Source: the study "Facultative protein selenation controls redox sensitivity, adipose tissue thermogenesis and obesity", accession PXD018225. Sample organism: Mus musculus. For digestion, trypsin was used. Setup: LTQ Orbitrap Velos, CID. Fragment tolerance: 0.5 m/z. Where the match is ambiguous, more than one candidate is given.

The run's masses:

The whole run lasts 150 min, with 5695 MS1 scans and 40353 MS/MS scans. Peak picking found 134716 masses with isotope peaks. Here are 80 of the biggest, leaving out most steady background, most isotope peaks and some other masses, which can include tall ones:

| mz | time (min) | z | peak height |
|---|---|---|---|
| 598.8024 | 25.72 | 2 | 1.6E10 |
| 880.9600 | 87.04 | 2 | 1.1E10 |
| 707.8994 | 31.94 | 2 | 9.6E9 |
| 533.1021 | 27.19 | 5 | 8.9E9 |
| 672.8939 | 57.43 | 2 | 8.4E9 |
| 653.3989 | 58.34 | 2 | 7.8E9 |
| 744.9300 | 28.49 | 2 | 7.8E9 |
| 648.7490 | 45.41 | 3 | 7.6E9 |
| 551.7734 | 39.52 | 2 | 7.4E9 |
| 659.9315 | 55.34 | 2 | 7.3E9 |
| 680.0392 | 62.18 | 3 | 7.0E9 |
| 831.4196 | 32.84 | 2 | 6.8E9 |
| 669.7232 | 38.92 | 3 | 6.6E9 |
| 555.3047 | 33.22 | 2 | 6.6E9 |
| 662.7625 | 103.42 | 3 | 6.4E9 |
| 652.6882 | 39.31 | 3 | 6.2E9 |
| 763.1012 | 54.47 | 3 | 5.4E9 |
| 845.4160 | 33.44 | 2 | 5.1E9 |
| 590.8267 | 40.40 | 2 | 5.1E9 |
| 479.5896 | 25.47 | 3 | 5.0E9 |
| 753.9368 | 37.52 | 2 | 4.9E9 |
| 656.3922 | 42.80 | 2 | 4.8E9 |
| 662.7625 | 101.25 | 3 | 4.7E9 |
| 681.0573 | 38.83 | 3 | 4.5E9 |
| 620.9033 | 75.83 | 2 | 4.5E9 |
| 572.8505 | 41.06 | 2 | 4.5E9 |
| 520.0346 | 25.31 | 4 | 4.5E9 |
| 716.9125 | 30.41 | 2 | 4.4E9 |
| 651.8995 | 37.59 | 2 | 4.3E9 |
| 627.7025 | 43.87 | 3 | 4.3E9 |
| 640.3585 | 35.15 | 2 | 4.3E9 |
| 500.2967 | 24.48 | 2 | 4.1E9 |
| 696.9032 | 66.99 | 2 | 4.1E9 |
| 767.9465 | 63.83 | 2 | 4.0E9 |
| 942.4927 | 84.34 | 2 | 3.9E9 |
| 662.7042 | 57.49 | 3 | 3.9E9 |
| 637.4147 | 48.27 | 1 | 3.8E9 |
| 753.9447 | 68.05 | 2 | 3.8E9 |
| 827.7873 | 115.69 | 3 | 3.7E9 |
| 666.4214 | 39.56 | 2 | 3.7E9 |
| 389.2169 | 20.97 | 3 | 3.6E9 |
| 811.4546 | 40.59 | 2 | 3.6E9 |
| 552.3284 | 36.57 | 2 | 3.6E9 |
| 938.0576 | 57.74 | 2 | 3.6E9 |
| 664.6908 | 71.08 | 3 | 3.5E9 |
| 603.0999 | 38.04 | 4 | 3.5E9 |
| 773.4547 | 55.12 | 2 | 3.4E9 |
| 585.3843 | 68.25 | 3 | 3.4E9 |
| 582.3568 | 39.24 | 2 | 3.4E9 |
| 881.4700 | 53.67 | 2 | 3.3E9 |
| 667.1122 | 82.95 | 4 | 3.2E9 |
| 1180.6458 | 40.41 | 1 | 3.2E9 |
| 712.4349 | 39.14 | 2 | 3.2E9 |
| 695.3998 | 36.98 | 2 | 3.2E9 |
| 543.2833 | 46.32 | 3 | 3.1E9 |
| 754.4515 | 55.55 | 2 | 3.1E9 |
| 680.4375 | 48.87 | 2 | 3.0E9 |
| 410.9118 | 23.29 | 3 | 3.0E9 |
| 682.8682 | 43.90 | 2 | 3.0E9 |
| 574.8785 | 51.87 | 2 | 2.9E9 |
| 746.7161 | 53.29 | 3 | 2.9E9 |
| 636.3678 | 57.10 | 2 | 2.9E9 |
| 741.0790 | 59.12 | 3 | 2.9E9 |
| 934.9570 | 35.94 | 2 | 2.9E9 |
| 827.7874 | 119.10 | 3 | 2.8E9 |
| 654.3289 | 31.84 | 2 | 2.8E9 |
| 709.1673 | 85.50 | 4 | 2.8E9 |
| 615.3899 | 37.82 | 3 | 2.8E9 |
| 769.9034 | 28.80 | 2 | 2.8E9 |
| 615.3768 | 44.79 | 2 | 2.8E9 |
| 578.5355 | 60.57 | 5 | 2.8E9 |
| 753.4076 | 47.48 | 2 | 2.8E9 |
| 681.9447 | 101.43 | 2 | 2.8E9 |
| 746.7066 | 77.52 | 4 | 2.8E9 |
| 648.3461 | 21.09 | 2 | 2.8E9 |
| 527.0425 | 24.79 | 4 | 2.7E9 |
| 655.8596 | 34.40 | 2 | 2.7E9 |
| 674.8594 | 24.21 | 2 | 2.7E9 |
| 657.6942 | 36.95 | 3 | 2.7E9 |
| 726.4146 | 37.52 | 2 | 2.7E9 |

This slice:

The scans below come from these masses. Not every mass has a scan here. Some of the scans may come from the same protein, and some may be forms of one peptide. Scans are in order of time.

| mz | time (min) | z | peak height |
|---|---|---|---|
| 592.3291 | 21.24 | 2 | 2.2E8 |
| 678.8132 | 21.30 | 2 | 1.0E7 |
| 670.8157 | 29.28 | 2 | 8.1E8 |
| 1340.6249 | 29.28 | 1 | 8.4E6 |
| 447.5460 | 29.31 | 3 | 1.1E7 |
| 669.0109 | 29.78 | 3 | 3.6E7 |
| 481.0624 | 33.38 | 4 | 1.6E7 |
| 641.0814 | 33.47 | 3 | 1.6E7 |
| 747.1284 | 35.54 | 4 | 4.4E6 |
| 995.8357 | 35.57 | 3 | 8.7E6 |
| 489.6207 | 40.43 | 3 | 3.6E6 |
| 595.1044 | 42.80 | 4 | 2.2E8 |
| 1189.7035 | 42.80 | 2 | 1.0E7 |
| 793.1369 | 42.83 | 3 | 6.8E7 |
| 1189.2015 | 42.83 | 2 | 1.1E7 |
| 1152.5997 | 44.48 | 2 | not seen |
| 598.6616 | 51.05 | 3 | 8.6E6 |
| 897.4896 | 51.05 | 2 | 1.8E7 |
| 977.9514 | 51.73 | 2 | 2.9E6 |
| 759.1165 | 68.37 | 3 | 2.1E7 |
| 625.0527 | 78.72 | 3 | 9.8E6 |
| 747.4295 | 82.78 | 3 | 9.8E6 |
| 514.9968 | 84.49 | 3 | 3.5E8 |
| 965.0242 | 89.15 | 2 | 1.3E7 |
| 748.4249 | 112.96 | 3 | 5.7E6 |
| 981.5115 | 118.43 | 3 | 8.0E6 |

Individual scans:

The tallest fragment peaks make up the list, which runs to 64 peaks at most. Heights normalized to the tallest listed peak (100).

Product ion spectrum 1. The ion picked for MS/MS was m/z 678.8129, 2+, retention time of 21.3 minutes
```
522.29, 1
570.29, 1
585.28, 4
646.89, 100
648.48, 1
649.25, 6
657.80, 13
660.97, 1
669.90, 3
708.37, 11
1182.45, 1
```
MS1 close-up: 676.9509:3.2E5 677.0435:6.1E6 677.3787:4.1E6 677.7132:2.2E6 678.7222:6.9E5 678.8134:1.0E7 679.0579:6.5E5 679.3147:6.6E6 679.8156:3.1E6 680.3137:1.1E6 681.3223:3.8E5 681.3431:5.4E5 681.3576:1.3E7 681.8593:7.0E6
Sequence: (tmt)-YEADM(ox)C(nem)VR
P(correct): 90%
Next best: none
Source protein: 1-acyl-sn-glycerol-3-phosphate acyltransferase gamma (Agpat3, Q9D517)
Interpreted peaks: 708.37 [b4], 649.25 [y4], 669.90 [prec-H2O++], 522.29 [b2], 1182.45 [b7]

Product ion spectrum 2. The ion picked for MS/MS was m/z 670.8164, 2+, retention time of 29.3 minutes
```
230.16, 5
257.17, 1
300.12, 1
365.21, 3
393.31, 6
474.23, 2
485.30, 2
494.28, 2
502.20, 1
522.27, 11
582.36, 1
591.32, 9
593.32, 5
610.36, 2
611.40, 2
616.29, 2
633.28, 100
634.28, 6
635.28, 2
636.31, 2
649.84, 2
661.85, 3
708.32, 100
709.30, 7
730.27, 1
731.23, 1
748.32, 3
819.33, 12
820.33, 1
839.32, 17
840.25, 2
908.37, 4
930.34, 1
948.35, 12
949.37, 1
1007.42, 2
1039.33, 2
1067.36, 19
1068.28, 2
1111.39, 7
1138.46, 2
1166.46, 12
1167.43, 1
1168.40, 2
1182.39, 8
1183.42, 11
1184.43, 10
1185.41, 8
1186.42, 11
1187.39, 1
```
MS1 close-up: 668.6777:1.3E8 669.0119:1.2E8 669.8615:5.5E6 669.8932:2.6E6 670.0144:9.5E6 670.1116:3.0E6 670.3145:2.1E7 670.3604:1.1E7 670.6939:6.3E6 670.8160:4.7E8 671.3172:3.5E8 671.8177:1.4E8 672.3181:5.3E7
Compared with scan 1, the neutral mass is about 15.99 Da lighter. Shared peaks include that scan's b2 and b4. Moved by the same mass: that scan's b7 to 1166.46, y4 to 633.28.
Sequence: (tmt)-YEADMC(nem)VR
P(correct): 99%
Next best: none
Source protein: 1-acyl-sn-glycerol-3-phosphate acyltransferase gamma (Agpat3, Q9D517)
Interpreted peaks: 708.32 [b4], 633.28 [y4], 1067.36 [b6], 839.32 [b5], 948.35 [y7], 819.33 [y6], 1166.46 [b7], 522.27 [b2], 709.30 [b4 isotope], 634.28 [y4 isotope], 393.31 [b1], 593.32 [b3], 661.85 [prec-H2O++], 748.32 [y5], 365.21 [a1], 485.30 [y3-NH3], 1138.46 [a7], 494.28 [a2], 616.29 [y4-NH3], 840.25 [b5 isotope], 1068.28 [b6 isotope], 1167.43 [b7 isotope], 502.20 [y3], 820.33 [y6 isotope], 949.37 [y7 isotope]

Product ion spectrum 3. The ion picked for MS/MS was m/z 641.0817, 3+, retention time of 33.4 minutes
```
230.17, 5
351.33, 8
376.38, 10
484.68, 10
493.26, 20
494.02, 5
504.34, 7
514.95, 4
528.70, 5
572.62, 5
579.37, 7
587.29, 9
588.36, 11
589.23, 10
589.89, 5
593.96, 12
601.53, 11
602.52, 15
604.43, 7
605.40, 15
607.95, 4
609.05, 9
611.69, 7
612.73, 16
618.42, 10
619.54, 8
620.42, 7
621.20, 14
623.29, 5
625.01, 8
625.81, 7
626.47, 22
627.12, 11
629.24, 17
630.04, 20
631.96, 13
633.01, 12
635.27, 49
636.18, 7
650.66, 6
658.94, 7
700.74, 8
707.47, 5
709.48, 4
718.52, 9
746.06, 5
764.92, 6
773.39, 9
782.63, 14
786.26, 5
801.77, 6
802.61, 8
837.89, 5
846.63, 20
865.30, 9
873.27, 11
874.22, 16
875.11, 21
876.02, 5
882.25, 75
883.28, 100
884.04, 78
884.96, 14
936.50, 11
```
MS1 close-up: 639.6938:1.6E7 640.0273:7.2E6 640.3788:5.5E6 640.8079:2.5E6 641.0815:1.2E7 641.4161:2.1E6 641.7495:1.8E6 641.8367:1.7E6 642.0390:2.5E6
Sequence: (tmt)-K(tmt)RLEAFLTQK(tmt)
P(correct): 99%
Next best: none
Source protein: Dual specificity mitogen-activated protein kinase kinase 1 (Map2k1, P31938) (or a close relative)
Interpreted peaks: 635.27 [prec-H2O+++], 493.26 [b4++], 605.40 [y3], 602.52 [b6++], 936.50 [y6], 588.36 [y3-NH3], 376.38 [y1], 773.39 [b9++], 587.29 [b1 or y3-H2O], 718.52 [y4], 504.34 [y2], 589.89 [y8++], 709.48 [b8++]

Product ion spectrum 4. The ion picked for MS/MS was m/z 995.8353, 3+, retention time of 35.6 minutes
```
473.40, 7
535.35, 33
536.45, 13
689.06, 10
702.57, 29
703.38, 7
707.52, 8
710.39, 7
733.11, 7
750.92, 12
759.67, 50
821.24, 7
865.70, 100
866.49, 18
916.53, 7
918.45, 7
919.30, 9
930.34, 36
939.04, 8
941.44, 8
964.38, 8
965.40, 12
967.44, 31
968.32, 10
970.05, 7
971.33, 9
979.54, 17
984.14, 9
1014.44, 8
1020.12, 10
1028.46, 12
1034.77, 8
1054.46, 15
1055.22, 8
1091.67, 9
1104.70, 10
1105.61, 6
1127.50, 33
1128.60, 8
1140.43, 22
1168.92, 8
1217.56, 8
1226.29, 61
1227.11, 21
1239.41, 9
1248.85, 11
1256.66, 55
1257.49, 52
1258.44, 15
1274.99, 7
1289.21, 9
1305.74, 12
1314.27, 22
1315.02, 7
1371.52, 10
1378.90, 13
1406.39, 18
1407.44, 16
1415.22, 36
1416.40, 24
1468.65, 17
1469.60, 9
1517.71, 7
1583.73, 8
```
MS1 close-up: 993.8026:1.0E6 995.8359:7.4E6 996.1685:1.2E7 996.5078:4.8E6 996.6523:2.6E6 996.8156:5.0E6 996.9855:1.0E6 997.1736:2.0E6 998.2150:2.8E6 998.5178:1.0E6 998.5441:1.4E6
Sequence: (tmt)-ENPYANAGK(tmt)NPDEVSYAGDNFVR
P(correct): 99%
Next best: none
Source protein: Pre-mRNA-splicing factor SLU7 (Slu7, Q8BHJ9)
Interpreted peaks: 865.70 [b12++], 1226.29 [b19++], 1256.66 [y11], 1257.49 [y11 isotope], 759.67 [b10++], 930.34 [b13++], 1127.50 [y10], 535.35 [y4], 702.57 [b9++], 1314.27 [y22++], 1140.43 [b17++], 1406.39 [b22++], 1468.65 [y13], 979.54 [b14++], 536.45 [y4 isotope], 1028.46 [y9], 1104.70 [b16++], 1371.52 [y12], 1091.67 [y18++], 1469.60 [y13 isotope], 1034.77 [y17++], 707.52 [y6], 1168.92 [b18++], 1128.60 [y10 isotope], 941.44 [y8], 473.40 [b2], 1517.71 [b10], 918.45 [b6]

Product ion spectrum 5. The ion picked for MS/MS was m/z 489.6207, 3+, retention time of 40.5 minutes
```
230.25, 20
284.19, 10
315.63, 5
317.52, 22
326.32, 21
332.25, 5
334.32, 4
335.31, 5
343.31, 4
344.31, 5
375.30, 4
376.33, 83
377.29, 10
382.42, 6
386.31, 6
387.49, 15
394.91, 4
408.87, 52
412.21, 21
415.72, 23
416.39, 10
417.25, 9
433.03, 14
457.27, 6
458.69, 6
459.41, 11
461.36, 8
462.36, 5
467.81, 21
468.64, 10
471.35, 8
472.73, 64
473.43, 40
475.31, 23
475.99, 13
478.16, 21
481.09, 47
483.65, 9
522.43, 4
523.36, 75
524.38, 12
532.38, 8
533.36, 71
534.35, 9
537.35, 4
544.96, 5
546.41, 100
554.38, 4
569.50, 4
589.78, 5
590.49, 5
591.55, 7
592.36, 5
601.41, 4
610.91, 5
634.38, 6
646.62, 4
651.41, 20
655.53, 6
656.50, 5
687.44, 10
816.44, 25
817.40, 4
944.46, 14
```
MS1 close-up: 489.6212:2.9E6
Sequence: (tmt)-GVFPGEQFK(tmt)
P(correct): 99%
Next best: none
Source protein: 1-acyl-sn-glycerol-3-phosphate acyltransferase gamma (Agpat3, Q9D517)
Interpreted peaks: 546.41 [b8++], 376.33 [y1], 523.36 [y2], 533.36 [b3], 472.73 [b7++], 408.87 [b6++], 816.44 [b6], 326.32 [y3++], 467.81 [y6++], 651.41 [y3], 944.46 [b7], 524.38 [y2 isotope], 687.44 [b5], 377.29 [y1 isotope], 483.65 [prec-H2O+++], 534.35 [b3 isotope], 386.31 [b2], 634.38 [y3-NH3], 344.31 [b5++], 817.40 [b6 isotope], 537.35 [b8-H2O++]

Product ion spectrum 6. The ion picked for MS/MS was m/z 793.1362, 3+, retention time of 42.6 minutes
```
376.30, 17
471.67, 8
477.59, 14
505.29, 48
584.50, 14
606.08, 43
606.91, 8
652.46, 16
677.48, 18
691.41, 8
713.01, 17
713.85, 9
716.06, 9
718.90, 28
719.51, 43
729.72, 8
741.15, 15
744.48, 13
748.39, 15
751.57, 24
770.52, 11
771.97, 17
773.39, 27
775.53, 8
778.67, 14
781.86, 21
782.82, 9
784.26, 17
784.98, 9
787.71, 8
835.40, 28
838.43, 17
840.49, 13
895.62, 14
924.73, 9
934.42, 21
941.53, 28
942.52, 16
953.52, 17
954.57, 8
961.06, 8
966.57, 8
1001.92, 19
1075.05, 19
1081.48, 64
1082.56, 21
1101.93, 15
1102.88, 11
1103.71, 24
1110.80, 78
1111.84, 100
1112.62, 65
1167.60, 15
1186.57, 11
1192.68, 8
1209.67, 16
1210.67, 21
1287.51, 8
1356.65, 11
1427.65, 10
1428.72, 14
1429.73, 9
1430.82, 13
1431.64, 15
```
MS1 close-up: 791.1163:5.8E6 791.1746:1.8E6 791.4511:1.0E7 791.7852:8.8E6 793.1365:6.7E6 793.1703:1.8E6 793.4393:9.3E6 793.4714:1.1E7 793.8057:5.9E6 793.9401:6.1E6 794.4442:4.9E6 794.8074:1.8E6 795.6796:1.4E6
Sequence: (tmt)-ARLEIEPEWAYGK(tmt)K(tmt)
P(correct): 90%
Next best: none
Source protein: Peptidyl-prolyl cis-trans isomerase FKBP3 (Fkbp3, Q62446)
Interpreted peaks: 606.08 [y6++], 718.90 [y8++], 941.53 [b6], 1210.67 [y6], 1001.92 [b13++], 677.48 [b9++], 713.01 [b10++], 376.30 [y1], 953.52 [y4], 942.52 [b6 isotope], 1167.60 [b8], 584.50 [b8++], 477.59 [y4++], 954.57 [y4 isotope], 471.67 [b6++], 1192.68 [y6-H2O], 961.06 [y12++]

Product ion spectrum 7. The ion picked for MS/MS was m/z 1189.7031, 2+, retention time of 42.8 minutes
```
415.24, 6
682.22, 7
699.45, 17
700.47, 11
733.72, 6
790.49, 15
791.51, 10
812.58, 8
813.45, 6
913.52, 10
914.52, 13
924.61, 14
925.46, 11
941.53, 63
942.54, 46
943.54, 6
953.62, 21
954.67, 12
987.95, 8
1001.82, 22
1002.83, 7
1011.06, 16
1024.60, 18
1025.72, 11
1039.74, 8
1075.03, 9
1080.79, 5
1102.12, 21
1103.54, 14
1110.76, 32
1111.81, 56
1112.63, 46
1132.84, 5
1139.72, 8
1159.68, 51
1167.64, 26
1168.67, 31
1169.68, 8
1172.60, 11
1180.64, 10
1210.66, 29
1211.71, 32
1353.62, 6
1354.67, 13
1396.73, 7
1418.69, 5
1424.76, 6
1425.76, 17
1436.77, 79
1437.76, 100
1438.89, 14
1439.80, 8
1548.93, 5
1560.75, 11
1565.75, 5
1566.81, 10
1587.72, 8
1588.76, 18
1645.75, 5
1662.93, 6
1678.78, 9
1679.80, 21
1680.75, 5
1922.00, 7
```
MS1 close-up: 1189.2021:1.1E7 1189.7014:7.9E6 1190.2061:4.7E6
Sequence: (tmt)-ARLEIEPEWAYGK(tmt)K(tmt) selected as M+1
P(correct): 99%
Next best: none
Source protein: Peptidyl-prolyl cis-trans isomerase FKBP3 (Fkbp3, Q62446)
Interpreted peaks: 1436.77 [y8], 941.53 [b6], 942.54 [b6 isotope], 1210.66 [y6], 1167.64 [b8], 1001.82 [b13++], 953.62 [y4], 1024.60 [y5], 699.45 [b4], 790.49 [y3], 924.61 [b6-NH3], 954.67 [y4 isotope], 1025.72 [y5 isotope], 925.46 [b6-NH3 isotope], 913.52 [a6], 791.51 [y3 isotope], 1678.78 [y10], 1587.72 [b11], 812.58 [b5], 1139.72 [a8], 1396.73 [a10], 682.22 [b4-NH3], 1424.76 [b10], 1353.62 [b9], 1548.93 [y9-NH3], 1418.69 [y8-H2O], 1565.75 [y9]

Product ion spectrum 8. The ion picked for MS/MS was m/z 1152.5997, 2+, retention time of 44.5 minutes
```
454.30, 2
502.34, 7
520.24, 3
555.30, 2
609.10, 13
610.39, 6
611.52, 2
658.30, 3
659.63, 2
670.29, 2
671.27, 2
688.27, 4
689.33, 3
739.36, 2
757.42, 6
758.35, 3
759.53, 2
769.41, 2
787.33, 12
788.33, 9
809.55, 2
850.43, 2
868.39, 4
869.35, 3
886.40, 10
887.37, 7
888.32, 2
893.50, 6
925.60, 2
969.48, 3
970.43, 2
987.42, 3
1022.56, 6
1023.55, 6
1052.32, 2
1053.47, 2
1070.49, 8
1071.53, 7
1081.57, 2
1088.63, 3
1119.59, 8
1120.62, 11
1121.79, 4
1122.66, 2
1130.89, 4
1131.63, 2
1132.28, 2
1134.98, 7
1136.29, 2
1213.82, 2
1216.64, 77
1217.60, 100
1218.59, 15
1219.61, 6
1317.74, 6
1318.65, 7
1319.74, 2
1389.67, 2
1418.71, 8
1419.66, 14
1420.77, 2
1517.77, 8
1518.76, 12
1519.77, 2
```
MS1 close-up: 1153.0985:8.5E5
Sequence: (ac)-SSDTSPAVVTTPPPPSMPHK(tmt)
P(correct): 99%
Next best: none
Source protein: Gamma-adducin (Add3, Q9QYB5)
Interpreted peaks: 1216.64 [y9], 787.33 [b8], 886.40 [b9], 1070.49 [b11-H2O], 1119.59 [y8], 1418.71 [y11], 1517.77 [y12], 610.39 [y3], 1022.56 [y7], 1317.74 [y10], 688.27 [b7], 868.39 [b9-H2O], 987.42 [b10], 520.24 [b5], 969.48 [b10-H2O], 689.33 [b7 isotope], 670.29 [b7-H2O], 769.41 [b8-H2O], 611.52 [y3 isotope]

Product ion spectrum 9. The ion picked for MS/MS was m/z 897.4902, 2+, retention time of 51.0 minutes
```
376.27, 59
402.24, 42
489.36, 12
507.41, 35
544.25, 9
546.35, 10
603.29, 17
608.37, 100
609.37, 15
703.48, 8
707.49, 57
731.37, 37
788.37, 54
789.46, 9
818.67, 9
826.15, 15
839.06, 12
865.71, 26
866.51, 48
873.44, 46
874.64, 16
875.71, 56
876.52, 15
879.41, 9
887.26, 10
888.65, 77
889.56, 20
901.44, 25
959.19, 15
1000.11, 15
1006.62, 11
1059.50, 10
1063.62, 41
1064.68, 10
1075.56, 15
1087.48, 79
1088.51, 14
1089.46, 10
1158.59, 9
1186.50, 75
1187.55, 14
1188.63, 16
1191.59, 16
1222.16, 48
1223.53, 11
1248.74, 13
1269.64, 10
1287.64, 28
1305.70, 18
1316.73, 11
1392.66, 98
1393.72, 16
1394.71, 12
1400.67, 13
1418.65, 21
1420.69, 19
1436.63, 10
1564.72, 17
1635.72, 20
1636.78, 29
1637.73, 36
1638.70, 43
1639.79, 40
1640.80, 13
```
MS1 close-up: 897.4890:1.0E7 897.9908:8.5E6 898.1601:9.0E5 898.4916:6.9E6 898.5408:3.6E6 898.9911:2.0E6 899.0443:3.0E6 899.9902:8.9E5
Sequence: (tmt)-GDSGGQGLWVTMK(tmt)
P(correct): 99%
Next best: none
Source protein: Dedicator of cytokinesis protein 2 (Dock2, Q8C3J5)
Interpreted peaks: 608.37 [y3], 1392.66 [y11], 1087.48 [b9], 888.65 [prec-H2O++], 1186.50 [b10], 376.27 [y1], 707.49 [y4], 788.37 [b7], 402.24 [b2], 1063.62 [y7], 731.37 [b6], 507.41 [y2], 1287.64 [b11], 901.44 [b8], 1418.65 [b12], 1305.70 [y10], 603.29 [b5], 1191.59 [y8], 1393.72 [y11 isotope], 609.37 [y3 isotope], 1088.51 [b9 isotope], 1187.55 [b10 isotope], 1248.74 [y9], 1400.67 [b12-H2O], 489.36 [b3 or y2-H2O], 1006.62 [y6], 1269.64 [b11-H2O], 1064.68 [y7 isotope], 1059.50 [a9], 546.35 [b4], 789.46 [b7 isotope], 1158.59 [a10]

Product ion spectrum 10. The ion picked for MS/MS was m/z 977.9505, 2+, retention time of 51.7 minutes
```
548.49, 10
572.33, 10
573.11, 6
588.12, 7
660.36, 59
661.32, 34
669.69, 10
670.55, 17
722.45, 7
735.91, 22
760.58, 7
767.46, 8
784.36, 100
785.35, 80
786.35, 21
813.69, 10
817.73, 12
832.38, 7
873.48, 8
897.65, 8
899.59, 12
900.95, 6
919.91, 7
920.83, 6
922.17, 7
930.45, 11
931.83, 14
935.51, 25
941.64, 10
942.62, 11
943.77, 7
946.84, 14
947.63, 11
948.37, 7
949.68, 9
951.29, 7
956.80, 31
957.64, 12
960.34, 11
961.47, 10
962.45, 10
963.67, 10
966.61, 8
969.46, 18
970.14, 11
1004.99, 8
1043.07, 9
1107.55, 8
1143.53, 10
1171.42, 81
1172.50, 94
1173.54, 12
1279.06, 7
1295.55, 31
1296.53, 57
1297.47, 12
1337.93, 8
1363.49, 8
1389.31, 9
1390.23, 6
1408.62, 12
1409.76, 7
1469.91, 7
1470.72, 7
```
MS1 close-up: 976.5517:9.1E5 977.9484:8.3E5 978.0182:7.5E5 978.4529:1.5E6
Sequence: (tmt)-SC(nem)DPAVEDPC(nem)GLNR
P(correct): 60%
Next best: none
Source protein: Exportin-5 (Xpo5, Q924C1), if the peptide is right
Interpreted peaks: 784.36 [y6], 1171.42 [b8], 660.36 [b3], 1295.55 [y11], 899.59 [y7 or a6], 1143.53 [a8], 767.46 [y6-NH3]

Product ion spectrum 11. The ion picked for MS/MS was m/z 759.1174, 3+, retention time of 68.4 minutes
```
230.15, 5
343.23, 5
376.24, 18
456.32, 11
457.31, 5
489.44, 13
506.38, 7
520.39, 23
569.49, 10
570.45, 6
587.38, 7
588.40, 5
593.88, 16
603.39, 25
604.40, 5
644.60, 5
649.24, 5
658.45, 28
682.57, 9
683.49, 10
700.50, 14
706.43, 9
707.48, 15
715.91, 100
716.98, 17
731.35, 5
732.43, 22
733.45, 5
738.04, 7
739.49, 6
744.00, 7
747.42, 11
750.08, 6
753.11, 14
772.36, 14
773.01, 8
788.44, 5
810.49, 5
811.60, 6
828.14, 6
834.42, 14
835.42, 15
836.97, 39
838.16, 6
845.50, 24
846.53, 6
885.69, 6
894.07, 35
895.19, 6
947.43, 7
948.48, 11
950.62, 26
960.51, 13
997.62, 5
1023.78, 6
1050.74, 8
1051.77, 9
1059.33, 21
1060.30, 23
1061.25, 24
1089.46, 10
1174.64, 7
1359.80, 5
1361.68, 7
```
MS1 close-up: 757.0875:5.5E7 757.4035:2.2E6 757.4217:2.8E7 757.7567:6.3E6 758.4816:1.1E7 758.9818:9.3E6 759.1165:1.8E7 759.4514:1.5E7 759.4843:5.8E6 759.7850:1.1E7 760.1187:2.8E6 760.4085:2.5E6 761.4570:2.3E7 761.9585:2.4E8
Sequence: (tmt)-K(tmt)IPNGAFEDLENLK(tmt)
P(correct): 99%
Next best: none
Source protein: Peroxidasin homolog (Pxdn, Q3UQ28)
Interpreted peaks: 715.91 [b9++], 836.97 [b11++], 894.07 [b12++], 658.45 [b8++], 950.62 [b13++ or b5-H2O], 603.39 [y3], 845.50 [y5], 520.39 [b6++], 732.43 [y4], 376.24 [y1], 593.88 [b7++], 772.36 [b10++], 700.50 [b2], 753.11 [prec-H2O+++], 960.51 [y6], 489.44 [y2], 456.32 [b4++], 1089.46 [y7], 682.57 [b2-H2O or y10++], 587.38 [b1], 846.53 [y5 isotope], 828.14 [b11-H2O++], 733.45 [y4 isotope], 788.44 [y12++], 604.40 [y3 isotope]

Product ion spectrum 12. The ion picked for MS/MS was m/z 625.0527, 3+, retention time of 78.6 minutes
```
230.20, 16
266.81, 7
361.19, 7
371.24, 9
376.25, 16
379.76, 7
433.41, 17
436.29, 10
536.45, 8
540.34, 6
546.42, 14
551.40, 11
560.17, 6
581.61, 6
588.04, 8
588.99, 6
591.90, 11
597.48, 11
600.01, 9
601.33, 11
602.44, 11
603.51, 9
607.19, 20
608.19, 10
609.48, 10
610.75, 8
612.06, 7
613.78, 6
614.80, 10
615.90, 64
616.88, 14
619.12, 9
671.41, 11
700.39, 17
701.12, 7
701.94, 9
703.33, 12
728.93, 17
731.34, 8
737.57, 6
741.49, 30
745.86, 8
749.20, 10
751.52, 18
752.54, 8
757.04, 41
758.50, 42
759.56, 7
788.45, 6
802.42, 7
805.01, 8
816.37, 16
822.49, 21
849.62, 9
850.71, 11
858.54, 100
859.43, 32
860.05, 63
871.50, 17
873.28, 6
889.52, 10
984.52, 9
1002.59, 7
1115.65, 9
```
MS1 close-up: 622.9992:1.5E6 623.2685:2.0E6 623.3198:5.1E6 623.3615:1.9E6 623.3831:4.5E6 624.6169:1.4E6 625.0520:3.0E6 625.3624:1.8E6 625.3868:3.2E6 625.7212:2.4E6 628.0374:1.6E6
Sequence: (tmt)-MLGSLASIIPERK(tmt)
P(correct): 99%
Next best: none
Source protein: Integrator complex subunit 7 (Ints7, Q7TQK1)
Interpreted peaks: 758.50 [y4], 757.04 [y12++], 607.19 [b10++], 700.39 [y11++], 871.50 [y5], 376.25 [y1], 671.41 [b11++], 889.52 [b7], 436.29 [y5++ or b7-H2O++], 984.52 [y6 or b8-H2O], 1115.65 [b9], 619.12 [prec-H2O+++], 536.45 [y7++], 731.34 [b5], 361.19 [b1], 266.81 [y2++], 759.56 [y4 isotope], 802.42 [b6], 379.76 [y4++], 1002.59 [b8]

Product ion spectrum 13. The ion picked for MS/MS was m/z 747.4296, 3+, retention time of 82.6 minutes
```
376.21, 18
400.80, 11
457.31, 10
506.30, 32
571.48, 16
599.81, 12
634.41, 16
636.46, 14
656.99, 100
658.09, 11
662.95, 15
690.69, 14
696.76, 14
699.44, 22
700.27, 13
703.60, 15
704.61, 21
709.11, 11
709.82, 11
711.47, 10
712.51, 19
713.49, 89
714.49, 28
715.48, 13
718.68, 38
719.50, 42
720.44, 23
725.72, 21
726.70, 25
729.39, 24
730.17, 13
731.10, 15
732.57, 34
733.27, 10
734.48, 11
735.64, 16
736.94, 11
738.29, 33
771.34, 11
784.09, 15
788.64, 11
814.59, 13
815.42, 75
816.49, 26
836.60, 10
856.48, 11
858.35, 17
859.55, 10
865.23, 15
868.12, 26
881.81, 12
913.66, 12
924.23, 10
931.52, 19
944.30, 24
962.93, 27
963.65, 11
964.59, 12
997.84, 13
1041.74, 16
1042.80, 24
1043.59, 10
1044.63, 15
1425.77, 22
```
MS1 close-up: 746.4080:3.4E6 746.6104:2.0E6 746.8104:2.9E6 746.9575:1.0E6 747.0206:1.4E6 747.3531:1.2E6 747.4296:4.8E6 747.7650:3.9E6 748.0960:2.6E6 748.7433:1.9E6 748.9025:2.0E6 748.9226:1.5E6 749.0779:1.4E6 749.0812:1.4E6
Sequence: (tmt)-K(tmt)NVLC(nem)GNIPPDLFAR
P(correct): 99%
Next best: none
Source protein: Transcription elongation factor A protein 1 (Tcea1, P10711)
Interpreted peaks: 656.99 [b7++], 713.49 [b8++], 815.42 [y7], 718.68 [y6], 506.30 [y4], 868.12 [b11++], 816.49 [y7 isotope], 1425.77 [b8], 704.61 [b8-H2O++], 376.21 [y3-NH3], 571.48 [b5++], 599.81 [b6++], 913.66 [b4], 400.80 [b3++], 457.31 [b4++]

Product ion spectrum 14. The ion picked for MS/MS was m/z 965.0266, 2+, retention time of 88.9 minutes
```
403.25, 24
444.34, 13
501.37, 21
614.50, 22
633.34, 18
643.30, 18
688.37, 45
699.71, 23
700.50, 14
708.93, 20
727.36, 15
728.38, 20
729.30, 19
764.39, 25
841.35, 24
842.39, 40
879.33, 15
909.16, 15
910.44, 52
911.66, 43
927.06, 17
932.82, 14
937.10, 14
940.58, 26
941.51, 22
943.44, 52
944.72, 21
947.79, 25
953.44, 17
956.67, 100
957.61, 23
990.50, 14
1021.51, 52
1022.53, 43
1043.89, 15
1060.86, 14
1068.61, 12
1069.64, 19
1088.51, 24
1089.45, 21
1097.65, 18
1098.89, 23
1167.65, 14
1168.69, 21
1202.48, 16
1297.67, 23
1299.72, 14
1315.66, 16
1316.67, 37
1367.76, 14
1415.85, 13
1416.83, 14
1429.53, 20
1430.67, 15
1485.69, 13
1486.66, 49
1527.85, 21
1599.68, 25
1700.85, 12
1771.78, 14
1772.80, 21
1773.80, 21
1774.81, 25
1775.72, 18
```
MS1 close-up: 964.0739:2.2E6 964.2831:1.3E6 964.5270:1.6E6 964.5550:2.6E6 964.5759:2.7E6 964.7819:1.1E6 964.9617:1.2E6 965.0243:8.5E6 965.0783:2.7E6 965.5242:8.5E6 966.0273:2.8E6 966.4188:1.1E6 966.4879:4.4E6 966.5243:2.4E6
Sequence: (tmt)-TLGINLVQVETEC(nem)R
P(correct): 99%
Next best: none
Source protein: Coiled-coil domain-containing protein 22 (Ccdc22, Q9JIG7)
Interpreted peaks: 940.58 [b7], 403.25 [y2], 841.35 [b6], 1088.51 [y8], 1297.67 [y10-H2O], 614.50 [b4], 501.37 [b3], 728.38 [b5], 633.34 [y4], 1315.66 [y10], 1167.65 [b9], 1485.69 [y12], 444.34 [b2], 1068.61 [b8]

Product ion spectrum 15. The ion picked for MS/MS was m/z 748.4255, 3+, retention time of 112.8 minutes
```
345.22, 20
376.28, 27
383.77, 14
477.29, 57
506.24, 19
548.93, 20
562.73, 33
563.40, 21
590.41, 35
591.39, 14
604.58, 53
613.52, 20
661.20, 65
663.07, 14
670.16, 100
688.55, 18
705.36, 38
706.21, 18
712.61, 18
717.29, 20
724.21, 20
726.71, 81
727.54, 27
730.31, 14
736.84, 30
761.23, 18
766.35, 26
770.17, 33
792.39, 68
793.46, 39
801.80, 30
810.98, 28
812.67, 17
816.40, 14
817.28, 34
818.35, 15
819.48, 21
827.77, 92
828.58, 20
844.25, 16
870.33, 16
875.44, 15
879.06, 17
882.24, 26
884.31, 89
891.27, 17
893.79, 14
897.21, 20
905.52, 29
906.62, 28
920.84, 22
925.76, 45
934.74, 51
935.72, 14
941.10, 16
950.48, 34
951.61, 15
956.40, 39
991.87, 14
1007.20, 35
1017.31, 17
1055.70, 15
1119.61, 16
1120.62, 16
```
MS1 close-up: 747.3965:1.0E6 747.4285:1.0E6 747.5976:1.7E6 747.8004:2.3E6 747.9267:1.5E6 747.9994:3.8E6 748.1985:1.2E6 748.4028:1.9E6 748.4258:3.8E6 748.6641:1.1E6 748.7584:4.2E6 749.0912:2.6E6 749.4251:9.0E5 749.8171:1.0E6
Sequence: unknown

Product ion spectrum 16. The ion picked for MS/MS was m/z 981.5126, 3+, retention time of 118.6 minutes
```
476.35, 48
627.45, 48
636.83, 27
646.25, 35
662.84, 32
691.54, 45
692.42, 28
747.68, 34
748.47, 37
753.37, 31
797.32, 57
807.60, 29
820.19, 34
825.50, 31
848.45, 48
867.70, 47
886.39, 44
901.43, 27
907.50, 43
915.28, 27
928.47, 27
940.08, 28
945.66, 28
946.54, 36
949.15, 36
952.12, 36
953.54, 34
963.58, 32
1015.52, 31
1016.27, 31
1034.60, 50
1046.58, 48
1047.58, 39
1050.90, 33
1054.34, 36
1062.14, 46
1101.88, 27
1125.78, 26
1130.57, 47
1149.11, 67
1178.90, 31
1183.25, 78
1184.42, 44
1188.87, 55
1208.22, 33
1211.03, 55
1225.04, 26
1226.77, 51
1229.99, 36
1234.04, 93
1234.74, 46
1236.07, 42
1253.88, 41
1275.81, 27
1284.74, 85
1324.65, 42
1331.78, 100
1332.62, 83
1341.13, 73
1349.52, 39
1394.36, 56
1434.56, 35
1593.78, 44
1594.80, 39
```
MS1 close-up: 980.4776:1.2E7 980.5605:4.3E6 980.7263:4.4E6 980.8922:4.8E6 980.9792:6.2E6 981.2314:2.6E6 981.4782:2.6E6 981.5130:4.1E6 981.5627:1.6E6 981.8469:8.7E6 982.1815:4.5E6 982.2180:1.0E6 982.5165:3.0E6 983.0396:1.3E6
Sequence: (tmt)-QVQQC(nem)LQAAGLVSDLDADSGLTLSR
P(correct): 90%
Next best: none
Source protein: Threonine--tRNA ligase, mitochondrial (Tars2, Q3UQ84)
Interpreted peaks: 1234.04 [b21++], 1284.74 [b22++], 1341.13 [b23++], 1149.11 [b19++], 797.32 [b12++], 1034.60 [y10], 476.35 [y4], 848.45 [y8], 1593.78 [b12], 1324.65 [b9], 1349.52 [y13], 1594.80 [b12 isotope], 646.25 [y6], 901.43 [y9-H2O], 1275.81 [b22-H2O++], 1225.04 [b21-H2O++]

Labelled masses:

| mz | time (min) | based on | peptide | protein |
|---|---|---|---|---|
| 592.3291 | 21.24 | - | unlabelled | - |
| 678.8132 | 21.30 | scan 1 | (tmt)-YEADM(ox)C(nem)VR | Agpat3 |
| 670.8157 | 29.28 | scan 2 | (tmt)-YEADMC(nem)VR | Agpat3 |
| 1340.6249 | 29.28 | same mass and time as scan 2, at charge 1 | (tmt)-YEADMC(nem)VR | Agpat3 |
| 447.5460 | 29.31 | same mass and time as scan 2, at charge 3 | (tmt)-YEADMC(nem)VR | Agpat3 |
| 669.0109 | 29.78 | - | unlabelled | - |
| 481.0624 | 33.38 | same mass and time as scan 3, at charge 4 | (tmt)-K(tmt)RLEAFLTQK(tmt) | Map2k1 (or a close relative) |
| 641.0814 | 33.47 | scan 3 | (tmt)-K(tmt)RLEAFLTQK(tmt) | Map2k1 (or a close relative) |
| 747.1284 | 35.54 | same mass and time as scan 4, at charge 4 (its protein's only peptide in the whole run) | (tmt)-ENPYANAGK(tmt)NPDEVSYAGDNFVR | Slu7 (rests on one peptide) |
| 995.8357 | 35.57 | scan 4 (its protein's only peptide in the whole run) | (tmt)-ENPYANAGK(tmt)NPDEVSYAGDNFVR | Slu7 (rests on one peptide) |
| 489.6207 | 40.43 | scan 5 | (tmt)-GVFPGEQFK(tmt) | Agpat3 |
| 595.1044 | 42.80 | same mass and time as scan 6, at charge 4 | (tmt)-ARLEIEPEWAYGK(tmt)K(tmt) | Fkbp3 |
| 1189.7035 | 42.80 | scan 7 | (tmt)-ARLEIEPEWAYGK(tmt)K(tmt) selected as M+1 | Fkbp3 |
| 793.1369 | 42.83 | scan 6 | (tmt)-ARLEIEPEWAYGK(tmt)K(tmt) | Fkbp3 |
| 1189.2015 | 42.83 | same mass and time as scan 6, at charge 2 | (tmt)-ARLEIEPEWAYGK(tmt)K(tmt) | Fkbp3 |
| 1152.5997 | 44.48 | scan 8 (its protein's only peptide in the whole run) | (ac)-SSDTSPAVVTTPPPPSMPHK(tmt) | Add3 (rests on one peptide) |
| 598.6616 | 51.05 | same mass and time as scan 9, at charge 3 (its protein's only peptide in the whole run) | (tmt)-GDSGGQGLWVTMK(tmt) | Dock2 (rests on one peptide) |
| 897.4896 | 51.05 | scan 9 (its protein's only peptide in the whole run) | (tmt)-GDSGGQGLWVTMK(tmt) | Dock2 (rests on one peptide) |
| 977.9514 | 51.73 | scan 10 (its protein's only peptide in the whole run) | (tmt)-SC(nem)DPAVEDPC(nem)GLNR (uncertain) | Xpo5, if the peptide is right (rests on one peptide) |
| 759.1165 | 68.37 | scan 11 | (tmt)-K(tmt)IPNGAFEDLENLK(tmt) | Pxdn |
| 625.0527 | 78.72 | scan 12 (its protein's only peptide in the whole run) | (tmt)-MLGSLASIIPERK(tmt) | Ints7 (rests on one peptide) |
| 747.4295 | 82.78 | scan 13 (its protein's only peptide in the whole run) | (tmt)-K(tmt)NVLC(nem)GNIPPDLFAR | Tcea1 (rests on one peptide) |
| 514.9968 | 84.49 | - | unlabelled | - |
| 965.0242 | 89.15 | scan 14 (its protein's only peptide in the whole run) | (tmt)-TLGINLVQVETEC(nem)R | Ccdc22 (rests on one peptide) |
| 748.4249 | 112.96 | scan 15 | unlabelled | - |
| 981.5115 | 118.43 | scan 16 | (tmt)-QVQQC(nem)LQAAGLVSDLDADSGLTLSR | Tars2 |

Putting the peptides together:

- Scans 1, 2 and 5: 2 peptides of 1-acyl-sn-glycerol-3-phosphate acyltransferase gamma (Agpat3, Q9D517). These scans cover residues 249-256 and 292-300 of its 376 residues.